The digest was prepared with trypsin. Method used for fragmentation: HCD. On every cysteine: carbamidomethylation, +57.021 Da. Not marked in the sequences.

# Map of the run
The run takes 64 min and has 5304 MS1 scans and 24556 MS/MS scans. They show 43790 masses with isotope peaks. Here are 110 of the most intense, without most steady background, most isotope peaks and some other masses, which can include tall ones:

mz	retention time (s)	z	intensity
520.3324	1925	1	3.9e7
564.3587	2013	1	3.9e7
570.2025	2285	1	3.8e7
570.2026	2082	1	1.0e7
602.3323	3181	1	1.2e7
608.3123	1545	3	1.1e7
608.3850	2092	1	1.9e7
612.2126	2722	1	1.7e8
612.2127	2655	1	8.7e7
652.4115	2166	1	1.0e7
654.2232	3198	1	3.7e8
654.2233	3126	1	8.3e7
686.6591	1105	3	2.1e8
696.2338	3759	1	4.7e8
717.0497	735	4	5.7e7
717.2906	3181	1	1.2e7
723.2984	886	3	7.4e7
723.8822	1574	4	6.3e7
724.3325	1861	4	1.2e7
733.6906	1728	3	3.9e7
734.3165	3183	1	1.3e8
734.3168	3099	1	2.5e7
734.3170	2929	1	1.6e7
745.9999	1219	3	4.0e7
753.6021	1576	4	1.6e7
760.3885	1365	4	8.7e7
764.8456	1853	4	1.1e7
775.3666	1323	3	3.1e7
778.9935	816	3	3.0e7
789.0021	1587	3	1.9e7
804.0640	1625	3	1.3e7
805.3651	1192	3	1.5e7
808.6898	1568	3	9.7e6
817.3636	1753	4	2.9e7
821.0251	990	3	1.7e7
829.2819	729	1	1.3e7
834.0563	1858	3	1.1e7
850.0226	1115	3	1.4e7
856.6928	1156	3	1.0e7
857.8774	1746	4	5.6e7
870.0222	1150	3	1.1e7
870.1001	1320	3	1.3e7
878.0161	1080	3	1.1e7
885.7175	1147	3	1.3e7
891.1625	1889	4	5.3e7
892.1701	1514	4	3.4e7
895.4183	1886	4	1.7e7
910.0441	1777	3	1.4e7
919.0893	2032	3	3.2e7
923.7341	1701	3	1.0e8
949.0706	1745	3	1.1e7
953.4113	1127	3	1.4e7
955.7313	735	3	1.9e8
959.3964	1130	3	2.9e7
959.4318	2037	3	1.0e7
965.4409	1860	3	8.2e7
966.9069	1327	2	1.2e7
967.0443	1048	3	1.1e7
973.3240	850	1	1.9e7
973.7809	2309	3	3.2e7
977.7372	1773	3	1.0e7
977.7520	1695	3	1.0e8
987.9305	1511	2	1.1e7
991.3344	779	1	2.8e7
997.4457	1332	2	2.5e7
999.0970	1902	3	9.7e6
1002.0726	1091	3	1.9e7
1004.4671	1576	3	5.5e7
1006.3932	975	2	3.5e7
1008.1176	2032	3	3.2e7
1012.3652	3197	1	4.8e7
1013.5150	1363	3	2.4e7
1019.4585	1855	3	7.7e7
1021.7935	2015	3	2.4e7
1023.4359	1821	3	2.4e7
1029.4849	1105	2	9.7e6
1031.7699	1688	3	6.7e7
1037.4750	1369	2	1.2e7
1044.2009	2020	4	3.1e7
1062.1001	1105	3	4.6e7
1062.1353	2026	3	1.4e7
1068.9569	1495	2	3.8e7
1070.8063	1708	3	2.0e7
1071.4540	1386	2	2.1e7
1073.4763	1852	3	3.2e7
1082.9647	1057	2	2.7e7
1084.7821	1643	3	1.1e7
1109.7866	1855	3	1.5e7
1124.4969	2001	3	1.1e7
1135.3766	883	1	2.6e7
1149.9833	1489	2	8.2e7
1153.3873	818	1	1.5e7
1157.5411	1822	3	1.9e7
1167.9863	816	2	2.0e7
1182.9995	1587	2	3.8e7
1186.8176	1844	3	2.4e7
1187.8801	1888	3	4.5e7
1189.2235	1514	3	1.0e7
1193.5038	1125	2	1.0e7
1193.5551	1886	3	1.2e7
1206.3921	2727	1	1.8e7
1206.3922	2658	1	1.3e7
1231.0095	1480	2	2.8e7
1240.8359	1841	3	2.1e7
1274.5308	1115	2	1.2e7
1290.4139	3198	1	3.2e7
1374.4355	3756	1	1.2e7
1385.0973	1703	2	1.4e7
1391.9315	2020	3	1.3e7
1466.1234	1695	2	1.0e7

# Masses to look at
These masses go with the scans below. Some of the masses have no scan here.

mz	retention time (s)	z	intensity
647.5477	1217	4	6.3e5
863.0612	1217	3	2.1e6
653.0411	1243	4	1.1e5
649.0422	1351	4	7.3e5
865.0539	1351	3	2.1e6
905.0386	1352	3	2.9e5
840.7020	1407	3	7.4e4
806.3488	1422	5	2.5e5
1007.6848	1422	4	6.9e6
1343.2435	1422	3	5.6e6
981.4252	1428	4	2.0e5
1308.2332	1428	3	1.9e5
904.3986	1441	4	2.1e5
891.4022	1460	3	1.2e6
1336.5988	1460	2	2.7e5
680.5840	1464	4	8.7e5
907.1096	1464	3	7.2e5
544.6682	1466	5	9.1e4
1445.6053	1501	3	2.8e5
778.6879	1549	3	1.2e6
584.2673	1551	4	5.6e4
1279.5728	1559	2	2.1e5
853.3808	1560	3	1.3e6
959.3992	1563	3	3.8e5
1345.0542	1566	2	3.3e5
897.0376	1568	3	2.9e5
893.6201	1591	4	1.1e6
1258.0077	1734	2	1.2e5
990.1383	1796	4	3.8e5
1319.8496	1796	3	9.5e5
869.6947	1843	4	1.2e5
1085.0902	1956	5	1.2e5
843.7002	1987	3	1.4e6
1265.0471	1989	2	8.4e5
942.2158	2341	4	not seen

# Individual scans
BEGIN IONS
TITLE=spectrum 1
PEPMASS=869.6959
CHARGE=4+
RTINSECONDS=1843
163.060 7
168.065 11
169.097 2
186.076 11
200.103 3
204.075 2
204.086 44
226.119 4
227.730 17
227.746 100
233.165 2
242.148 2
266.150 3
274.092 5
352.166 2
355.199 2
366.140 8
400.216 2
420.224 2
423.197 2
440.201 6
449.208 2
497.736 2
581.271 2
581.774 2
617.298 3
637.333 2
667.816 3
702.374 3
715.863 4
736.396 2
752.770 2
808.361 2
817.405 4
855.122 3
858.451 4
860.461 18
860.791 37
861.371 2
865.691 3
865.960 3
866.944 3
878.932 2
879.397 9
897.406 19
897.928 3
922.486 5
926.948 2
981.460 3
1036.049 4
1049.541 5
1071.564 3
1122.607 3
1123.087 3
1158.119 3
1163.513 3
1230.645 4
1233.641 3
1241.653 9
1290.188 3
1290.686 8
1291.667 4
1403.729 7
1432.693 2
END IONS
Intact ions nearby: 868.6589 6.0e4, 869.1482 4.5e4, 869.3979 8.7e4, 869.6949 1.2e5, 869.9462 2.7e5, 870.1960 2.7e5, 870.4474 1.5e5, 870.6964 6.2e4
Assignments:
1049.541 → y8+
1403.729 → y11+
702.374 → y11++
865.960 → y14++
922.486 → y15++
1036.049 → y17++
1071.564 → y18++
1241.653 → y22++
1290.188 → y23++
860.461 → y23+++
423.197 → b6+
581.271 → b8+
897.406 → b12+
808.361 → b11-H2O+
879.397 → b12-H2O+
266.150 → APP internal
355.199 → PEK internal
400.216 → TAQV internal
860.791 → y23+++ M+1
1290.686 → y23++ M+1
Peptide matches:
1) GPGPGGSAASSAPPAATAQVLQAQPEKPQHYTYLK (prob. 0.90)

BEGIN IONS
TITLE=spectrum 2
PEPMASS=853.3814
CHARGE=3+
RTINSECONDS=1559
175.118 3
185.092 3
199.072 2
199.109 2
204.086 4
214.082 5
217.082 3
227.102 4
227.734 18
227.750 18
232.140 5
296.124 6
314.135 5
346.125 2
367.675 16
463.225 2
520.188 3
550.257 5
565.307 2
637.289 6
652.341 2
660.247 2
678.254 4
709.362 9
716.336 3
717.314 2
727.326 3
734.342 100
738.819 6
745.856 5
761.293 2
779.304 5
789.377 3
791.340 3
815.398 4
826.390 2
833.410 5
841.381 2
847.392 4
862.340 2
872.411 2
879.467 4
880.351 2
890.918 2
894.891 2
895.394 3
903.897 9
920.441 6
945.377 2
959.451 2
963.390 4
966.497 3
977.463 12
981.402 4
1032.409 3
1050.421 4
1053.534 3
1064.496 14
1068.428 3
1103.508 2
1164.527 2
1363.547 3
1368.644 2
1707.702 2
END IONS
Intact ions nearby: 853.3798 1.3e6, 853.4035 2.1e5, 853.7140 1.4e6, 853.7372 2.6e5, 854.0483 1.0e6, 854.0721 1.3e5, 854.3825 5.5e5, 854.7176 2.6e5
Assignments:
175.118 → y1+
232.140 → y2+
463.225 → y5+
550.257 → y6+
637.289 → y7+
734.342 → y8+
367.675 → y8++
833.410 → y9+
920.441 → y10+
977.463 → y11+
1064.496 → y12+
745.856 → y16++
789.377 → y17++
520.188 → b5+
678.254 → b7+
779.304 → b8+
880.351 → b9+
981.402 → b10+
1068.428 → b11+
716.336 → y8-H2O+
717.314 → y8-NH3+
815.398 → y9-H2O+
959.451 → y11-H2O+
660.247 → b7-H2O+
761.293 → b8-H2O+
862.340 → b9-H2O+
963.390 → b10-H2O+
1050.421 → b11-H2O+
1363.547 → b14-H2O+
1707.702 → b18-H2O+
185.092 → SP internal
199.072 → SE-H2O internal
199.109 → PE-CO internal
217.082 → SE internal
227.102 → PE internal
296.124 → SPE-H2O internal
314.135 → SPE internal
346.125 → SEE internal
Peptide matches:
1) SSSEESATTTSPESISGSVPSSGSSGR (prob. 0.99)

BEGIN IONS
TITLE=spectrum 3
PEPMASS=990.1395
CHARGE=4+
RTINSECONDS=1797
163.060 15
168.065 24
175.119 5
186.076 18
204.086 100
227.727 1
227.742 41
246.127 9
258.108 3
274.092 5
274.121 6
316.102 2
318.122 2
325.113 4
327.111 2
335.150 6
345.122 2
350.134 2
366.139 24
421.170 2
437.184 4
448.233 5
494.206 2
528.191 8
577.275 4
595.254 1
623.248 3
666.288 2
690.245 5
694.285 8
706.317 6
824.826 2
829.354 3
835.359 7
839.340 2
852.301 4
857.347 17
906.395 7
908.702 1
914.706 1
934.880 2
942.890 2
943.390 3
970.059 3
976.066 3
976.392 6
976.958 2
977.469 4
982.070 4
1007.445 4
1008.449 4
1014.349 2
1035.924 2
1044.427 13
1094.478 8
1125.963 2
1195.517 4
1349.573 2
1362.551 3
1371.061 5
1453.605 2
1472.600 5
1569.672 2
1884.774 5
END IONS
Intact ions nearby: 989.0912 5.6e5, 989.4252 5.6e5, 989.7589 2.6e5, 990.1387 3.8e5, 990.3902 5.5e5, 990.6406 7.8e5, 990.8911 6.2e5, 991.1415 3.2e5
Assignments:
175.119 → y1+
335.150 → y2+
448.233 → y3+
577.275 → y4+
706.317 → y5+
835.359 → y6+
906.395 → y7+
1007.445 → y8+
1094.478 → y9+
1195.517 → y10+
1884.774 → y17+
942.890 → y17++
274.121 → b2+
437.184 → b3+
494.206 → b4+
623.248 → b5+
694.285 → b6+
857.347 → b7+
318.122 → y2-NH3+
1349.573 → y12-NH3+
839.340 → b7-H2O+
246.127 → a2+
595.254 → a5+
666.288 → a6+
829.354 → a7+
168.065 → oxonium HexNAc-2H2O
186.076 → oxonium HexNAc-H2O
204.086 → oxonium HexNAc
366.139 → oxonium HexHexNAc
528.191 → oxonium Hex2HexNAc
982.070 → Y1+++
1371.061 → Y0++
1472.600 → Y1++
258.108 → GEA internal
327.111 → PSC-H2O internal
345.122 → PSC internal
350.134 → YGE internal
421.170 → YGEA internal
943.390 → y17++ M+1
1008.449 → y8+ M+1
Peptide matches:
1) CLYGEAYPSCSSGNTSTAEEELCR plus an N-glycan near 1216 Da; its composition is open (prob. 0.90)

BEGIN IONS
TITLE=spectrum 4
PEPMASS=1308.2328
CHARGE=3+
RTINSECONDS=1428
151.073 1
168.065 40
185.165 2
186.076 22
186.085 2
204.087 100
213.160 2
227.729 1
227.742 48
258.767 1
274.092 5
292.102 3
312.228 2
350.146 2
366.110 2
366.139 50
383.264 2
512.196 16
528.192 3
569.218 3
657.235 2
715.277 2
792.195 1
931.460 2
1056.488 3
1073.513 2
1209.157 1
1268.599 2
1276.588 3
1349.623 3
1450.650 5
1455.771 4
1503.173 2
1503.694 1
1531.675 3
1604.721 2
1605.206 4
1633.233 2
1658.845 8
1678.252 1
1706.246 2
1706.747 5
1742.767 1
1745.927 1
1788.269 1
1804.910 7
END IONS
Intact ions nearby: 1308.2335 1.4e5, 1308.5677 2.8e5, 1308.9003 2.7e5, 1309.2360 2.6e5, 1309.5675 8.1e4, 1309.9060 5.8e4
Assignments:
1073.513 → y10+
213.160 → b2+
312.228 → b3+
383.264 → b4+
1056.488 → y10-NH3+
185.165 → a2+
168.065 → oxonium HexNAc-2H2O
186.076 → oxonium HexNAc-H2O
204.087 → oxonium HexNAc
274.092 → oxonium NeuAc-H2O
292.102 → oxonium NeuAc
366.139 → oxonium HexHexNAc
512.196 → oxonium HexHexNAcFuc
528.192 → oxonium Hex2HexNAc
657.235 → oxonium HexHexNAcNeuAc
931.460 → Y2++
1455.771 → Y0+
1658.845 → Y1+
1804.910 → Y1+Fuc+
186.085 → AN internal
Peptide matches:
1) VLVAPPSEEAN[Glycan:HexNAc6Hex5Fuc1NeuAc1]TTK picked at isotope +1 (prob. 0.90)

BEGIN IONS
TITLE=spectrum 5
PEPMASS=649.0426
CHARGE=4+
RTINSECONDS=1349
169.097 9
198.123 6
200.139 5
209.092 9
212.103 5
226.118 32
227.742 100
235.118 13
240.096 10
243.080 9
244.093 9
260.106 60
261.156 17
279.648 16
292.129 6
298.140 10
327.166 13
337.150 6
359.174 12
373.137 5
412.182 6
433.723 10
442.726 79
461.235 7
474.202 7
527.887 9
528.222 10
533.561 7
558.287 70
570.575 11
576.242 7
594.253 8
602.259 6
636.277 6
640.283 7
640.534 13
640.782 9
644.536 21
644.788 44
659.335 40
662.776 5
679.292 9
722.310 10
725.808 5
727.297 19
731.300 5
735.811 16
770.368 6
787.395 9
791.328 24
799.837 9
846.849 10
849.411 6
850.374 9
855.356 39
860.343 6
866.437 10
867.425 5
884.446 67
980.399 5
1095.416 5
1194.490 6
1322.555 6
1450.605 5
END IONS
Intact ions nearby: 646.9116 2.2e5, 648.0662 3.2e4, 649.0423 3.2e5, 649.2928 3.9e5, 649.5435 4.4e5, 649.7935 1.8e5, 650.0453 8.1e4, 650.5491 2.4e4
Assignments:
261.156 → y2+
461.235 → y4+
558.287 → y5+
279.648 → y5++
659.335 → y6+
787.395 → y7+
884.446 → y8+
442.726 → y8++
260.106 → b2+
359.174 → b3+
474.202 → b4+
602.259 → b5+
731.300 → b6+
860.343 → b7+
662.776 → b11++
727.297 → b12++
791.328 → b13++
855.356 → b14++
770.368 → y7-NH3+
866.437 → y8-H2O+
433.723 → y8-H2O++
243.080 → b2-NH3+
846.849 → b14-NH3++
644.536 → precursor-H2O++++
644.788 → precursor-NH3++++
169.097 → PA internal
198.123 → QP-CO internal
226.118 → QP internal
235.118 → PH internal
244.093 → DQ internal
298.140 → PAE internal
327.166 → PQT internal
373.137 → DQE internal
412.182 → PAEN internal
594.253 → PHTEE internal
722.310 → PHTEEQ internal
Peptide matches:
1) MQVDQEEPHTEEQQPQTPAENK (prob. 0.99)

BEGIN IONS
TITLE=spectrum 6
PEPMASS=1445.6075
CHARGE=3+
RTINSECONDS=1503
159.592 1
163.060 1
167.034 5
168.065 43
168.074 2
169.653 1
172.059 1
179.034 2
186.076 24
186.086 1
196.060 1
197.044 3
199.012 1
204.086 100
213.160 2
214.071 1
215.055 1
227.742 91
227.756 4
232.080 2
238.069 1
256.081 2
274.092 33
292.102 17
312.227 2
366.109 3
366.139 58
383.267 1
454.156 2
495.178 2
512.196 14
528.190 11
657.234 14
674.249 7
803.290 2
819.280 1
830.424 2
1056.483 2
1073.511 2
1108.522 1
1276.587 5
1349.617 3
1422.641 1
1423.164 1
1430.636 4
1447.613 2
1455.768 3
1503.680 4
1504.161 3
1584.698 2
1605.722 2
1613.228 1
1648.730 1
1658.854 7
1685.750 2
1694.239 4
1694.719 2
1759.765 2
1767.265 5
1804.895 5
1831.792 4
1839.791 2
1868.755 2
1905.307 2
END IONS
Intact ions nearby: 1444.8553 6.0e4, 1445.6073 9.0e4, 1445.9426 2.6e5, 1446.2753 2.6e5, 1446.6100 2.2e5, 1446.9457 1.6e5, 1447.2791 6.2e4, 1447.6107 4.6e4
Assignments:
1073.511 → y10+
213.160 → b2+
312.227 → b3+
383.267 → b4+
1056.483 → y10-NH3+
168.065 → oxonium HexNAc-2H2O
186.076 → oxonium HexNAc-H2O
204.086 → oxonium HexNAc
274.092 → oxonium NeuAc-H2O
292.102 → oxonium NeuAc
366.139 → oxonium HexHexNAc
512.196 → oxonium HexHexNAcFuc
528.190 → oxonium Hex2HexNAc
657.234 → oxonium HexHexNAcNeuAc
1455.768 → Y0+
1658.854 → Y1+
1804.895 → Y1+Fuc+
186.086 → AN internal
Peptide matches:
1) VLVAPPSEEAN[Glycan:HexNAc5Hex7Fuc1NeuAc2]TTK picked at isotope +1 (prob. 0.90)

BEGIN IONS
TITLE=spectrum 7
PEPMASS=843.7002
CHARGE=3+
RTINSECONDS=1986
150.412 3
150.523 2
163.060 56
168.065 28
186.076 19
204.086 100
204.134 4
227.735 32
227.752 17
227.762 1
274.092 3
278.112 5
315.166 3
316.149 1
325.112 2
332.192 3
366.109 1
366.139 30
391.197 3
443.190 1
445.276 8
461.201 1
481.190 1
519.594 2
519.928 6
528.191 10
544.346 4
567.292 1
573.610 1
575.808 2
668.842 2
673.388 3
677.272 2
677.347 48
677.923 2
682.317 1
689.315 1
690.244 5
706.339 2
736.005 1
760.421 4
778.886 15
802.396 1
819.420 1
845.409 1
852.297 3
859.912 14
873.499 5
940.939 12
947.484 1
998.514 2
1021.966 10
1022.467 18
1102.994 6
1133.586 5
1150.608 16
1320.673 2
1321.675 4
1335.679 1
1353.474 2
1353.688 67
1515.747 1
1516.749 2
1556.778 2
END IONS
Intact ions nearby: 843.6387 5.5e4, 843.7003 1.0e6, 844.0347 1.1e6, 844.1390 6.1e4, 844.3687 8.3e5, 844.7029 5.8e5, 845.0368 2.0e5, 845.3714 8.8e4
Assignments:
204.134 → y2+
332.192 → y3+
445.276 → y4+
544.346 → y5+
673.388 → y6+
760.421 → y7+
873.499 → y8+
278.112 → b2+
391.197 → b3+
706.339 → b6+
819.420 → b7+
947.484 → b8+
315.166 → y3-NH3+
461.201 → b4-NH3+
689.315 → b6-NH3+
802.396 → b7-NH3+
168.065 → oxonium HexNAc-2H2O
186.076 → oxonium HexNAc-H2O
204.086 → oxonium HexNAc
366.139 → oxonium HexHexNAc
519.594 → Y2+++
528.191 → oxonium Hex2HexNAc
573.610 → Y3+++
575.808 → Y0++
677.347 → Y1++
778.886 → Y2++
859.912 → Y3++
940.939 → Y4++
1021.966 → Y5++
1150.608 → Y0+
1353.688 → Y1+
1556.778 → Y2+
316.149 → SEV internal
1022.467 → Y5++ M+1
Peptide matches:
1) YNLSEVLQGK with an N-glycan of about 1378 Da, composition not settled (prob. 0.90)

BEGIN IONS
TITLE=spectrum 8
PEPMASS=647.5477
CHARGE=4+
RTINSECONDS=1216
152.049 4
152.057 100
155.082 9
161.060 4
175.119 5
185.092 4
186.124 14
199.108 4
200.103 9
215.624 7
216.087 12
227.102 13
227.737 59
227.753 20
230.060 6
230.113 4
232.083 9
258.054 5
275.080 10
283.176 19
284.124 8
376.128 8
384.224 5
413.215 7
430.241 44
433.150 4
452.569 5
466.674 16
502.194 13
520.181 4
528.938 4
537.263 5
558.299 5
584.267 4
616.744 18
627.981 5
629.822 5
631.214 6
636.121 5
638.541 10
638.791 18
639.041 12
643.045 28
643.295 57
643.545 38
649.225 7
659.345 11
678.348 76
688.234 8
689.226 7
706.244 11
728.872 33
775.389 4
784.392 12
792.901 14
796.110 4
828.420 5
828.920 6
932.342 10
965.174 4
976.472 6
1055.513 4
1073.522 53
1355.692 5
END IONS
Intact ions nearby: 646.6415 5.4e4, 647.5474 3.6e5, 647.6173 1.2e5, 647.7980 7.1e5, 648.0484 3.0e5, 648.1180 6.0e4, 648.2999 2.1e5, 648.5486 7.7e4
Assignments:
175.119 → y1+
430.241 → y4+
215.624 → y4++
558.299 → y5+
659.345 → y6+
976.472 → y9+
1073.522 → y10+
537.263 → y10++
629.822 → y12++
1355.692 → y13+
678.348 → y13++
452.569 → y13+++
728.872 → y14++
792.901 → y15++
528.938 → y15+++
828.420 → y16++
627.981 → y18+++
275.080 → b2+
376.128 → b3+
433.150 → b4+
520.181 → b5+
649.225 → b6+
706.244 → b7+
932.342 → b9+
413.215 → y4-NH3+
1055.513 → y10-H2O+
784.392 → y15-NH3++
258.054 → b2-NH3+
631.214 → b6-H2O+
688.234 → b7-H2O+
689.226 → b7-NH3+
643.045 → precursor-H2O++++
643.295 → precursor-NH3++++
155.082 → GP internal
185.092 → PS internal
186.124 → GK internal
199.108 → TP internal
200.103 → AQ internal
227.102 → PE internal
230.113 → QT internal
283.176 → PGK internal
284.124 → EGP internal
384.224 → TPGK internal
643.545 → precursor-NH3++++ M+1
828.920 → y16++ M+1
Peptide matches:
1) CNTGSEGPEAQTPGKPSTETQPGTR (prob. 0.99)

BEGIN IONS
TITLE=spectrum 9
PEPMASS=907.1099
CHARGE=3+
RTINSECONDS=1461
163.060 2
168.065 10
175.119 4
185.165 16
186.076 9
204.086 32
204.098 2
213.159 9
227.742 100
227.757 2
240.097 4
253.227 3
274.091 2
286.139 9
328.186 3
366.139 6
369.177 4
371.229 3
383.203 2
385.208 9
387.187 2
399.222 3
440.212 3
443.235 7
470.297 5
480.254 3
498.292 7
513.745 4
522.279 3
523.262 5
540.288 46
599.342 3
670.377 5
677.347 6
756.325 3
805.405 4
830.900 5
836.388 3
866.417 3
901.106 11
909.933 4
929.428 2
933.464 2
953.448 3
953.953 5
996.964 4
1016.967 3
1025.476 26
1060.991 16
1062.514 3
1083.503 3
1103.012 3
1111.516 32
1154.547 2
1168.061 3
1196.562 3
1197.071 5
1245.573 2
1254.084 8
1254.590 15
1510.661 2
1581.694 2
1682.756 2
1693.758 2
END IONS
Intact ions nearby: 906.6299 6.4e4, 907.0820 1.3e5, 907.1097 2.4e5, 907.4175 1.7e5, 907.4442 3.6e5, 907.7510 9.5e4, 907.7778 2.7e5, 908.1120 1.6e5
Assignments:
175.119 → y1+
443.235 → y4+
540.288 → y5+
677.347 → y6+
805.405 → y7+
933.464 → y8+
830.900 → y14++
866.417 → y15++
909.933 → y16++
953.448 → y17++
996.964 → y18++
1025.476 → y19++
1060.991 → y20++
1111.516 → y21++
1168.061 → y22++
1196.562 → y23++
1254.084 → y24++
836.388 → y24+++
213.159 → b2+
328.186 → b3+
385.208 → b4+
498.292 → b5+
599.342 → b6+
670.377 → b7+
523.262 → y5-NH3+
1016.967 → y19-NH3++
1103.012 → y21-NH3++
1245.573 → y24-NH3++
185.165 → a2+
470.297 → a5+
901.106 → precursor-H2O+++
286.139 → LDG internal
387.187 → DGLT internal
399.222 → LDGL internal
953.953 → y17++ M+1
1197.071 → y23++ M+1
1254.590 → y24++ M+1
Peptide matches:
1) VLDGLTAGSSSASQQQQQQQHPPGNR (prob. 0.99)

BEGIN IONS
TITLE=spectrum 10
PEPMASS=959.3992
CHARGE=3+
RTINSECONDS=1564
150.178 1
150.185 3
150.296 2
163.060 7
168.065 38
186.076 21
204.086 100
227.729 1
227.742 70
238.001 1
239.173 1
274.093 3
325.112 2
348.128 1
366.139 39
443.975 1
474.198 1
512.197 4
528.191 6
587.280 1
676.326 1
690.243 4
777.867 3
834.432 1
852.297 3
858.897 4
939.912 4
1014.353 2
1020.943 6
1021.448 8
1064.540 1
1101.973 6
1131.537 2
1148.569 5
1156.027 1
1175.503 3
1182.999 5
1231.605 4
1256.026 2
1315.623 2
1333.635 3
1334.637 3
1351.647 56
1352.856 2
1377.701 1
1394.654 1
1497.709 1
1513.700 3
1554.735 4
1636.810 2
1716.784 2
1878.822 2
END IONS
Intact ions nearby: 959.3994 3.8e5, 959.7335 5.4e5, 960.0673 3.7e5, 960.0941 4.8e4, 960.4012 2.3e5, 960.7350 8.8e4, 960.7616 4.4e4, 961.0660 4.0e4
Assignments:
474.198 → b4+
587.280 → b5+
168.065 → oxonium HexNAc-2H2O
186.076 → oxonium HexNAc-H2O
204.086 → oxonium HexNAc
366.139 → oxonium HexHexNAc
512.197 → oxonium HexHexNAcFuc
528.191 → oxonium Hex2HexNAc
676.326 → Y1++
777.867 → Y2++
858.897 → Y3++
939.912 → Y4++
1020.943 → Y5++
1148.569 → Y0+
1351.647 → Y1+
1497.709 → Y1+Fuc+
1554.735 → Y2+
1716.784 → Y3+
1878.822 → Y4+
1021.448 → Y5++ M+1
Peptide matches:
1) GTEWLVN[Glycan:HexNAc3Hex6Fuc1]SSR (prob. 0.90)

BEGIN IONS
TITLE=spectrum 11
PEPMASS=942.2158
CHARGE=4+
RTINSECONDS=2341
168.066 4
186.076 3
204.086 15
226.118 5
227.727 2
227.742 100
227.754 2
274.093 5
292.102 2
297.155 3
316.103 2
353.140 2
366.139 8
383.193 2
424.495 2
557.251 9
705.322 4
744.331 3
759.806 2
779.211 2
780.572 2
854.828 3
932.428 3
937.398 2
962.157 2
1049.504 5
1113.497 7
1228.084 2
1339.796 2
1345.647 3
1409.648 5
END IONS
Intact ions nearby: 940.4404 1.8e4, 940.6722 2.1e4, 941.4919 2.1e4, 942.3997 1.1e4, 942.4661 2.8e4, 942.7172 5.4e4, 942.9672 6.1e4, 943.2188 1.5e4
Assignments:
744.331 → y6+
1113.497 → y10+
557.251 → y10++
1409.648 → y14+
705.322 → y14++
932.428 → b10+
1049.504 → y10-CH4SO+
1345.647 → y14-CH4SO+
Peptide matches:
1) ENSGSSSIGIPIAVPTPSPPTAGPAAPGAAPGSQYGTM[Oxidation]TR (prob. 0.60)
2) something else (prob. 0.40)

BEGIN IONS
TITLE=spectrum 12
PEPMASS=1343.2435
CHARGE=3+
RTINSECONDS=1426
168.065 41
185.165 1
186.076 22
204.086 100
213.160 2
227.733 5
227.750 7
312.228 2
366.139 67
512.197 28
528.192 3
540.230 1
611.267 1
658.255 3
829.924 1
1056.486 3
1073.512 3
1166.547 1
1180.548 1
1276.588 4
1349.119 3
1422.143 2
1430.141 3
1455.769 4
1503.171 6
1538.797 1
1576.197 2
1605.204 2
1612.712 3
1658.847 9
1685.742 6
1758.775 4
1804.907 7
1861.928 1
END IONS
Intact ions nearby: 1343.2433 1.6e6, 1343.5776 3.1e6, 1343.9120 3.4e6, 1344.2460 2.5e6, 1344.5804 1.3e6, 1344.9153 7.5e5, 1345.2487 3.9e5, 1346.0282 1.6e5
Assignments:
1073.512 → y10+
213.160 → b2+
312.228 → b3+
1056.486 → y10-NH3+
185.165 → a2+
168.065 → oxonium HexNAc-2H2O
186.076 → oxonium HexNAc-H2O
204.086 → oxonium HexNAc
366.139 → oxonium HexHexNAc
512.197 → oxonium HexHexNAcFuc
528.192 → oxonium Hex2HexNAc
829.924 → Y1++
1455.769 → Y0+
1658.847 → Y1+
1804.907 → Y1+Fuc+
1861.928 → Y2+
540.230 → PPSEE internal
611.267 → PPSEEA internal
Peptide matches:
1) VLVAPPSEEANTTK with an N-glycan of about 2571 Da, composition not settled, taking the precursor as the M+1 isotope peak (prob. 0.90)

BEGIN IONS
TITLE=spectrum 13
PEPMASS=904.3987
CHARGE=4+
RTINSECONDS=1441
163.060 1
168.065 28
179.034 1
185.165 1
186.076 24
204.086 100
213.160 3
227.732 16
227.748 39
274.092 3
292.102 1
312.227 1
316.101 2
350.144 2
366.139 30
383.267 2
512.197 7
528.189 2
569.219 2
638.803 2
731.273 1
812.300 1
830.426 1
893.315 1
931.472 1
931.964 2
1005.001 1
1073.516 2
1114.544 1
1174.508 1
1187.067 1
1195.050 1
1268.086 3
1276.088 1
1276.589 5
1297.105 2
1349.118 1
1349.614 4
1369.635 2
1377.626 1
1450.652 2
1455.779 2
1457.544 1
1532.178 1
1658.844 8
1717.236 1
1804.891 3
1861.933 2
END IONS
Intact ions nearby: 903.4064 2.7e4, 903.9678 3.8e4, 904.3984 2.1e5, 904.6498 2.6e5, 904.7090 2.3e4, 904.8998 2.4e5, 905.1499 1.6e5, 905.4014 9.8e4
Assignments:
1073.516 → y10+
213.160 → b2+
312.227 → b3+
383.267 → b4+
185.165 → a2+
168.065 → oxonium HexNAc-2H2O
186.076 → oxonium HexNAc-H2O
204.086 → oxonium HexNAc
366.139 → oxonium HexHexNAc
512.197 → oxonium HexHexNAcFuc
528.189 → oxonium Hex2HexNAc
931.472 → Y2++
1455.779 → Y0+
1658.844 → Y1+
1804.891 → Y1+Fuc+
1861.933 → Y2+
Peptide matches:
1) VLVAPPSEEANTTK carrying about 2159 Da of N-glycan of unsettled composition (prob. 0.90)

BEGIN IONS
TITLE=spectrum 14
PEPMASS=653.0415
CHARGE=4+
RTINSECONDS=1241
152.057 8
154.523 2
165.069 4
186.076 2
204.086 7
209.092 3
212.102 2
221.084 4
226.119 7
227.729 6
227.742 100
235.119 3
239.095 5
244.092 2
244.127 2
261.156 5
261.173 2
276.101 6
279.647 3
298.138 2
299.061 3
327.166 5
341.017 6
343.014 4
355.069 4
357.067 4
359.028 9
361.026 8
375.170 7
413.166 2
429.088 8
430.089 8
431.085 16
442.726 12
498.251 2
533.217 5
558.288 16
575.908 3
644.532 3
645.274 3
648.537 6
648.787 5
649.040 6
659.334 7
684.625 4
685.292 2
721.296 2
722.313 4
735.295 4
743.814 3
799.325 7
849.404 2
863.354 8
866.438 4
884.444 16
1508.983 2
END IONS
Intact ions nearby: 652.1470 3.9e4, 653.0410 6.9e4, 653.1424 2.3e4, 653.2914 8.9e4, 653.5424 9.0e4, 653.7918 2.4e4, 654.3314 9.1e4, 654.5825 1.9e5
Against scan 5, the neutral mass is about 16.00 Da heavier. Recurring here: that scan's y2+, y5+, y5++, y6+, y8+ and y8++. Shifted by that mass, divided by the ion's charge: that scan's b2+ to 276.101, b3+ to 375.170, b12++ to 735.295, b13++ to 799.325, b14++ to 863.354.
Assignments:
261.156 → y2+
558.288 → y5+
279.647 → y5++
659.334 → y6+
884.444 → y8+
442.726 → y8++
276.101 → b2+
375.170 → b3+
735.295 → b12++
799.325 → b13++
863.354 → b14++
244.127 → y2-NH3+
866.438 → y8-H2O+
212.102 → b2-CH4SO+
648.537 → precursor-H2O++++
648.787 → precursor-NH3++++
298.138 → PAE internal
327.166 → PQT internal
722.313 → PHTEEQ internal
649.040 → precursor-NH3++++ M+1
Peptide matches:
1) M[Oxidation]QVDQEEPHTEEQQPQTPAENK (prob. 0.90)

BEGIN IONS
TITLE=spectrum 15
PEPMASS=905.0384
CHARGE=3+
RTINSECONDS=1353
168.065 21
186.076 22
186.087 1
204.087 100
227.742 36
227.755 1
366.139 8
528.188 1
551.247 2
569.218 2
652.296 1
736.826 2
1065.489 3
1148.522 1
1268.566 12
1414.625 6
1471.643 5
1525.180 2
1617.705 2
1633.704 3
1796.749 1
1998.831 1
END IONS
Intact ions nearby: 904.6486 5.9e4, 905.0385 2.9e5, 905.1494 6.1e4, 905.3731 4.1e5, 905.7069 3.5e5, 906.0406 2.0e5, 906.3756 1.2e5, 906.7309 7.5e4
Assignments:
551.247 → y5+
652.296 → y6+
168.065 → oxonium HexNAc-2H2O
186.076 → oxonium HexNAc-H2O
204.087 → oxonium HexNAc
366.139 → oxonium HexHexNAc
528.188 → oxonium Hex2HexNAc
1065.489 → Y0+
1268.566 → Y1+
1414.625 → Y1+Fuc+
1471.643 → Y2+
1617.705 → Y2+Fuc+
1633.704 → Y3+
186.087 → AN internal
Peptide matches:
1) DAN[Glycan:HexNAc5Hex3Fuc1]LTAMSDK (prob. 0.90)

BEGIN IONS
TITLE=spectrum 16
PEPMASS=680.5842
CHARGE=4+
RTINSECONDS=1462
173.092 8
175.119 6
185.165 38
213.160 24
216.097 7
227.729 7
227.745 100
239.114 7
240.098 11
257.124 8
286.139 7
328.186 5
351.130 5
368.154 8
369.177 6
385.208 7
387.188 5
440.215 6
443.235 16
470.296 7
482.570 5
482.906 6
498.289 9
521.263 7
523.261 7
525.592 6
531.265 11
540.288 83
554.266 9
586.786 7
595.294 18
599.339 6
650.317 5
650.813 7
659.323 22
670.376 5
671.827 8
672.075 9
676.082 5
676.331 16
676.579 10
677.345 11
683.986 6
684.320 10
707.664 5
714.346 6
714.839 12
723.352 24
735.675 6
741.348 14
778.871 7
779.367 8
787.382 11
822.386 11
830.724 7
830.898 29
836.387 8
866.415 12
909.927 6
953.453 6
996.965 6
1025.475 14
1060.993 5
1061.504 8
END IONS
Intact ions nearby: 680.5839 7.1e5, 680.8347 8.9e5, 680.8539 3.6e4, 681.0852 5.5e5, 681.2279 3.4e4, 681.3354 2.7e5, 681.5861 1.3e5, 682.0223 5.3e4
The same neutral mass as scan 9, at another charge and at about the same time. Recurring here: scan 9's y14++, y15++, y16++, y17++, y18++, y19++, y20++ and y24+++.
Assignments:
175.119 → y1+
443.235 → y4+
540.288 → y5+
677.345 → y6+
531.265 → y9++
595.294 → y10++
659.323 → y11++
723.352 → y12++
482.570 → y12+++
787.382 → y13++
830.898 → y14++
554.266 → y14+++
866.415 → y15++
909.927 → y16++
953.453 → y17++
996.965 → y18++
1025.475 → y19++
683.986 → y19+++
1060.993 → y20++
707.664 → y20+++
741.348 → y21+++
836.387 → y24+++
213.160 → b2+
328.186 → b3+
385.208 → b4+
498.289 → b5+
599.339 → b6+
670.376 → b7+
523.261 → y5-NH3+
586.786 → y10-NH3++
650.813 → y11-NH3++
714.839 → y12-NH3++
778.871 → y13-NH3++
822.386 → y14-NH3++
185.165 → a2+
470.296 → a5+
676.082 → precursor-H2O++++
676.331 → precursor-NH3++++
173.092 → TA internal
216.097 → SQ internal
257.124 → QQ internal
286.139 → LDG internal
387.188 → DGLT internal
482.906 → y12+++ M+1
676.579 → precursor-NH3++++ M+1
684.320 → y19+++ M+1
779.367 → y13-NH3++ M+1
1061.504 → y20++ M+1
Peptide matches:
1) VLDGLTAGSSSASQQQQQQQHPPGNR (prob. 0.99)

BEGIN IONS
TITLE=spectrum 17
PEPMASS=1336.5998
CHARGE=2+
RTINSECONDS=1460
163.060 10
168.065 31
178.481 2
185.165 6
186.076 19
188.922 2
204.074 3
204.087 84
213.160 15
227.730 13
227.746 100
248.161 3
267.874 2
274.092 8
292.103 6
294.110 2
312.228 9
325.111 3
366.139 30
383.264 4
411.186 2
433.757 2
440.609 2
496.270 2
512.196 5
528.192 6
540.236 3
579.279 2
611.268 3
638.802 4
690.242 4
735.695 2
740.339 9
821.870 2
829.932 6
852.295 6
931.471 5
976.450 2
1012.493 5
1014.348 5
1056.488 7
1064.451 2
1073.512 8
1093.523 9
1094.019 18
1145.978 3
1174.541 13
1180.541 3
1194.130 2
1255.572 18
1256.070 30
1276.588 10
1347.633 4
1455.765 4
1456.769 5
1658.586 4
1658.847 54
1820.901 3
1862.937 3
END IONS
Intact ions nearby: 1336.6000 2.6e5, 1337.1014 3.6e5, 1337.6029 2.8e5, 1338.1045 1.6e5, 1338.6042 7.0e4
Assignments:
248.161 → y2+
976.450 → y9+
1073.512 → y10+
213.160 → b2+
312.228 → b3+
383.264 → b4+
1056.488 → y10-NH3+
185.165 → a2+
168.065 → oxonium HexNAc-2H2O
186.076 → oxonium HexNAc-H2O
204.087 → oxonium HexNAc
366.139 → oxonium HexHexNAc
528.192 → oxonium Hex2HexNAc
829.932 → Y1++
931.471 → Y2++
1012.493 → Y3++
1093.523 → Y4++
1174.541 → Y5++
1455.765 → Y0+
1658.847 → Y1+
411.186 → PPSE internal
611.268 → PPSEEA internal
1094.019 → Y4++ M+1
1456.769 → Y0+ M+1
Peptide matches:
1) VLVAPPSEEANTTK, glycosylated (about 1216 Da of glycan, composition uncertain) (prob. 0.90)

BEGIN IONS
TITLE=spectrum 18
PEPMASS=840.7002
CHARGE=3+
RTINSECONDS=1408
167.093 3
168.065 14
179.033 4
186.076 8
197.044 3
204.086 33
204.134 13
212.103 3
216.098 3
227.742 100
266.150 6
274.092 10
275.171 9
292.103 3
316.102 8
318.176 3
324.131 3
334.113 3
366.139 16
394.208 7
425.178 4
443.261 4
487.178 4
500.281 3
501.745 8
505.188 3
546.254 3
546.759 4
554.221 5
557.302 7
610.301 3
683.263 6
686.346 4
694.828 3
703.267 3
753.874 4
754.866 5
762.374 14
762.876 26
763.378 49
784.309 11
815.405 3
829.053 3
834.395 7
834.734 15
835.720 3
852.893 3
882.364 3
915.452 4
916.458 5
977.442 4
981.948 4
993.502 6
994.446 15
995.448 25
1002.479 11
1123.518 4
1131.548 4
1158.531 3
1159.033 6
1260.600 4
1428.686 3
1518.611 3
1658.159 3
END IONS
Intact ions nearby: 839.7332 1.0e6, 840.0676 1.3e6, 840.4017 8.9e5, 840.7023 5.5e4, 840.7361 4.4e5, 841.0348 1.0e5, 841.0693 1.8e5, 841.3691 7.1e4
Assignments:
204.134 → y2+
318.176 → y3+
1002.479 → y11+
501.745 → y11++
216.098 → b2+
505.188 → b5+
1518.611 → b15+
487.178 → b5-H2O+
Peptide matches:
1) QSSSDPGSAENGQCLPEGSSAGVNGK (prob. 0.60)
2) something else (prob. 0.40)
Probable co-eluting peptide: TEGHEETPLPPAQSQTQEGGPAAGK, charge 3, m/z 839.73; its peaks: y3+ 275.171, b4+ 425.178, y5+ 443.261, y6+ 500.281, b5+ 554.221, y7+ 557.302, b6+ 683.263, y8+ 686.346, b7+ 784.309, y10+ 915.452, b9+ 994.446

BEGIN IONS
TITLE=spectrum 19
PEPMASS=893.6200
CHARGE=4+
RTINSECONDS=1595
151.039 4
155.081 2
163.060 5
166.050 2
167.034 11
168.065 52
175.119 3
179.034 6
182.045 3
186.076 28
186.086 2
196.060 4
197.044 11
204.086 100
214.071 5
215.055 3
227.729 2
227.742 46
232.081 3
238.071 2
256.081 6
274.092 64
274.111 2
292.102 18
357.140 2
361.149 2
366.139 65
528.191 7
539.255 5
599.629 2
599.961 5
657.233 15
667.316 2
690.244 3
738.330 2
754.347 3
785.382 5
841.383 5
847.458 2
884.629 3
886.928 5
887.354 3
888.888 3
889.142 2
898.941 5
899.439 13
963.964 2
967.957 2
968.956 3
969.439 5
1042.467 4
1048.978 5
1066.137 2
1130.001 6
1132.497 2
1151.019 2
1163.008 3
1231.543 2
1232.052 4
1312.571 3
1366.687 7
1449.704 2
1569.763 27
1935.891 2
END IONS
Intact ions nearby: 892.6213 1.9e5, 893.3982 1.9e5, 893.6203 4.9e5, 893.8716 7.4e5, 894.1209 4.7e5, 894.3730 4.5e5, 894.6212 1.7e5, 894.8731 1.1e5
Assignments:
175.119 → y1+
539.255 → y5+
667.316 → y6+
754.347 → y7+
841.383 → y8+
969.439 → y9+
1132.497 → y10+
1042.467 → y20++
1163.008 → y23++
186.086 → b2+
Peptide matches:
1) QGGYSSQSN[Deamidated]YSSPGSSQSYSGPASSYQSSQGGYSR (prob. 0.60)
2) QGGYSSQ[Deamidated]SNYSSPGSSQSYSGPASSYQSSQGGYSR (prob. 0.20)
3) QGGYSSQSNYSSPGSSQSYSGPASSYQSSQGGYSR picked at isotope +1 (prob. 0.10)
4) something else (prob. 0.10)
The extra dalton could be deamidation or an isotope peak.

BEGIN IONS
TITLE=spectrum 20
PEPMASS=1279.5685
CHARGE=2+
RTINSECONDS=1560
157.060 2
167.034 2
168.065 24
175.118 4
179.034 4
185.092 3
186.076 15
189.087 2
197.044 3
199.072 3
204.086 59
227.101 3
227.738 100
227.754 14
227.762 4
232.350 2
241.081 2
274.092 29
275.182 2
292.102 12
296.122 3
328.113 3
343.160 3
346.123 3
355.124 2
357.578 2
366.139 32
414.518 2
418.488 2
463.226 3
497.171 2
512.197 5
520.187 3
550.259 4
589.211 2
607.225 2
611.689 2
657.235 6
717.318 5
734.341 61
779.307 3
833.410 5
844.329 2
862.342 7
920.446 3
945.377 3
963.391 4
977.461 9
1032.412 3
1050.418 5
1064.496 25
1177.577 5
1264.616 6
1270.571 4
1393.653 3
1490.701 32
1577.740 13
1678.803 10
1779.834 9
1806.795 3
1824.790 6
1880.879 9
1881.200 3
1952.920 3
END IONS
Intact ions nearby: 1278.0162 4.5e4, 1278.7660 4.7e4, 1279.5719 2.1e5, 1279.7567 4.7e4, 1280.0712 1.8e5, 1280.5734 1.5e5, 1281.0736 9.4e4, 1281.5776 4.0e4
The same neutral mass as scan 2, at another charge and at about the same time. The peaks in common include that scan's y1+, y5+, y6+, y8+, y9+, y10+, y11+ and y12+.
Assignments:
175.118 → y1+
463.226 → y5+
550.259 → y6+
734.341 → y8+
833.410 → y9+
920.446 → y10+
977.461 → y11+
1064.496 → y12+
1177.577 → y13+
1264.616 → y14+
1393.653 → y15+
1490.701 → y16+
1577.740 → y17+
1678.803 → y18+
1779.834 → y19+
1880.879 → y20+
520.187 → b5+
607.225 → b6+
779.307 → b8+
1824.790 → b19+
717.318 → y8-NH3+
157.060 → b2-H2O+
589.211 → b6-H2O+
862.342 → b9-H2O+
963.391 → b10-H2O+
1050.418 → b11-H2O+
1806.795 → b19-H2O+
1270.571 → precursor-H2O++
185.092 → SP internal
189.087 → TS internal
227.101 → PE internal
328.113 → SEE-H2O internal
346.123 → SEE internal
Peptide matches:
1) SSSEESATTTSPESISGSVPSSGSSGR (prob. 0.99)

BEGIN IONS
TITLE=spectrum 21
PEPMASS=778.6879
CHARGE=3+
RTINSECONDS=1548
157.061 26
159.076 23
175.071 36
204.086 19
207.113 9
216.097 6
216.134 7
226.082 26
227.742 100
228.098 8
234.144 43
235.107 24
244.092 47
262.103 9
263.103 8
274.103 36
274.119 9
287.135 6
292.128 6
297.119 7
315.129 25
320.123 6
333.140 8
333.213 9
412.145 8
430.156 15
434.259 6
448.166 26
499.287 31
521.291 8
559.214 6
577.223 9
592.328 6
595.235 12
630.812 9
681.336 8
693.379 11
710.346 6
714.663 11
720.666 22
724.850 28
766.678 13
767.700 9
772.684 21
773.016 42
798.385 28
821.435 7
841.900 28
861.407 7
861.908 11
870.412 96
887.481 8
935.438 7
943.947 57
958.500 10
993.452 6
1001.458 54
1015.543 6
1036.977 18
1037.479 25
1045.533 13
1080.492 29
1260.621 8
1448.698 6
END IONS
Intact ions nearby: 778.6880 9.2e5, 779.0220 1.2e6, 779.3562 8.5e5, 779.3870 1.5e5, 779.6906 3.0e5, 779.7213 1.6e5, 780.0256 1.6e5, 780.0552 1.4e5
Assignments:
234.144 → y2+
333.213 → y3+
434.259 → y4+
521.291 → y5+
592.328 → y6+
693.379 → y7+
821.435 → y8+
958.500 → y9+
1045.533 → y10+
1260.621 → y12+
630.812 → y12++
681.336 → y13++
1448.698 → y14+
724.850 → y14++
798.385 → y15++
841.900 → y16++
870.412 → y17++
943.947 → y18++
1001.458 → y19++
1036.977 → y20++
1080.492 → y21++
720.666 → y21+++
175.071 → b2+
262.103 → b3+
333.140 → b4+
448.166 → b5+
595.235 → b6+
216.134 → y2-H2O+
861.407 → y17-H2O++
935.438 → y18-NH3++
157.061 → b2-H2O+
244.092 → b3-H2O+
315.129 → b4-H2O+
430.156 → b5-H2O+
577.223 → b6-H2O+
772.684 → precursor-H2O+++
773.016 → precursor-NH3+++
207.113 → SF-CO internal
216.097 → SQ internal
235.107 → SF internal
263.103 → DF internal
274.103 → SAD internal
274.119 → FGS-H2O internal
292.128 → FGS internal
320.123 → DFG internal
861.908 → y17-H2O++ M+1
1037.479 → y20++ M+1
Peptide matches:
1) SSSADFGSFSTSQSHQTASTVSK (prob. 0.99)
Probable co-eluting peptide: TGSPGGPGVGGSPGGGAAGASTSLPPSAK, charge 3, m/z 779.39; its peaks: b2+ 159.076, y5+ 499.287, b9+ 710.346, y9+ 887.481, y11+ 1015.543

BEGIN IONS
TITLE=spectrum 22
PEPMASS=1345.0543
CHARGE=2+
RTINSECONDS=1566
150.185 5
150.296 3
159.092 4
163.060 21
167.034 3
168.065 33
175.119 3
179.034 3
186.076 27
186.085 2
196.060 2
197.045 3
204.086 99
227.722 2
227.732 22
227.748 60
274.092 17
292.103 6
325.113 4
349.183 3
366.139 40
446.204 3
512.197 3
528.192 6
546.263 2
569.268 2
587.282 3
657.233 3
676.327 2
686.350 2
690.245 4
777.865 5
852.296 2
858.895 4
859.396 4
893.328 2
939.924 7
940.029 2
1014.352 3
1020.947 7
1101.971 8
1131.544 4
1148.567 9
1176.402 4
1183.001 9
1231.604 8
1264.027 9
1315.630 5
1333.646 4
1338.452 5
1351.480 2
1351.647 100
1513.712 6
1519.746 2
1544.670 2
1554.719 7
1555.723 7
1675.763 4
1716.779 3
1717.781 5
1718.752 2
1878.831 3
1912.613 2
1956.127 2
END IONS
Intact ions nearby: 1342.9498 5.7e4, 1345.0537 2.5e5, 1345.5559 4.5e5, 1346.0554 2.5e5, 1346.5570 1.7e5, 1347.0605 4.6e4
Assignments:
175.119 → y1+
349.183 → y3+
587.282 → b5+
686.350 → b6+
446.204 → y4-NH3+
569.268 → b5-H2O+
168.065 → oxonium HexNAc-2H2O
186.076 → oxonium HexNAc-H2O
204.086 → oxonium HexNAc
366.139 → oxonium HexHexNAc
528.192 → oxonium Hex2HexNAc
676.327 → Y1++
777.865 → Y2++
858.895 → Y3++
939.924 → Y4++
1020.947 → Y5++
1148.567 → Y0+
1351.647 → Y1+
1554.719 → Y2+
1716.779 → Y3+
1878.831 → Y4+
159.092 → imm W
859.396 → Y3++ M+1
1555.723 → Y2+ M+1
1717.781 → Y3+ M+1
Peptide matches:
1) GTEWLVNSSR with an N-glycan of about 1541 Da, composition not settled (prob. 0.90)

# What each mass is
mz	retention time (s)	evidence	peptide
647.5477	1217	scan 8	CNTGSEGPEAQTPGKPSTETQPGTR
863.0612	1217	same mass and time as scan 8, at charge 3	CNTGSEGPEAQTPGKPSTETQPGTR
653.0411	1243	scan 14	M[Oxidation]QVDQEEPHTEEQQPQTPAENK
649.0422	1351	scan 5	MQVDQEEPHTEEQQPQTPAENK
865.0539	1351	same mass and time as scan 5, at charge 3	MQVDQEEPHTEEQQPQTPAENK
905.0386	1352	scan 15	DAN[Glycan:HexNAc5Hex3Fuc1]LTAMSDK
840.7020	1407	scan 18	QSSSDPGSAENGQCLPEGSSAGVNGK (uncertain)
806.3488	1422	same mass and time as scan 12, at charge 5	VLVAPPSEEANTTK with an N-glycan of about 2571 Da, composition not settled, taking the precursor as the M+1 isotope peak
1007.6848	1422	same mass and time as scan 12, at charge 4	VLVAPPSEEANTTK carrying about 2571 Da of N-glycan of unsettled composition, taking the precursor as the M+1 isotope peak
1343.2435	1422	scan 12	VLVAPPSEEANTTK plus an N-glycan near 2571 Da; its composition is open, taking the precursor as the M+1 isotope peak
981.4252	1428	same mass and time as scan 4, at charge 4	VLVAPPSEEAN[Glycan:HexNAc6Hex5Fuc1NeuAc1]TTK picked at isotope +1
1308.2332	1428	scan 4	VLVAPPSEEAN[Glycan:HexNAc6Hex5Fuc1NeuAc1]TTK picked at isotope +1
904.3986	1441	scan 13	VLVAPPSEEANTTK plus an N-glycan near 2159 Da; its composition is open
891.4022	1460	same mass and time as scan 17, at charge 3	VLVAPPSEEANTTK with an N-glycan of about 1216 Da, composition not settled
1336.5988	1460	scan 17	VLVAPPSEEANTTK plus an N-glycan near 1216 Da; its composition is open
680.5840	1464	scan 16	VLDGLTAGSSSASQQQQQQQHPPGNR
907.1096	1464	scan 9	VLDGLTAGSSSASQQQQQQQHPPGNR
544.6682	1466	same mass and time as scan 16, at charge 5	VLDGLTAGSSSASQQQQQQQHPPGNR
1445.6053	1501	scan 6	VLVAPPSEEAN[Glycan:HexNAc5Hex7Fuc1NeuAc2]TTK picked at isotope +1
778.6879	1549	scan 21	SSSADFGSFSTSQSHQTASTVSK
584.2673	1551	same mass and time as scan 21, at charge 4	SSSADFGSFSTSQSHQTASTVSK
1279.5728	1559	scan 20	SSSEESATTTSPESISGSVPSSGSSGR
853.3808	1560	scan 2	SSSEESATTTSPESISGSVPSSGSSGR
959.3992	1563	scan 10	GTEWLVN[Glycan:HexNAc3Hex6Fuc1]SSR
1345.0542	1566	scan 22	GTEWLVNSSR carrying about 1541 Da of N-glycan of unsettled composition
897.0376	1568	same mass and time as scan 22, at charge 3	GTEWLVNSSR with an N-glycan of about 1541 Da, composition not settled
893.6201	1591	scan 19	QGGYSSQSN[Deamidated]YSSPGSSQSYSGPASSYQSSQGGYSR (uncertain)
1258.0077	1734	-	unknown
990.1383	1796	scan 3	CLYGEAYPSCSSGNTSTAEEELCR with an N-glycan of about 1216 Da, composition not settled
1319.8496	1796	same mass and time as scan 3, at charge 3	CLYGEAYPSCSSGNTSTAEEELCR carrying about 1216 Da of N-glycan of unsettled composition
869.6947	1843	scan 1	GPGPGGSAASSAPPAATAQVLQAQPEKPQHYTYLK
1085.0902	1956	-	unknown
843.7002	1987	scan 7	YNLSEVLQGK carrying about 1378 Da of N-glycan of unsettled composition
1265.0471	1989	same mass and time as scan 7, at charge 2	YNLSEVLQGK, glycosylated (about 1378 Da of glycan, composition uncertain)
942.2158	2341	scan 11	ENSGSSSIGIPIAVPTPSPPTAGPAAPGAAPGSQYGTM[Oxidation]TR (uncertain)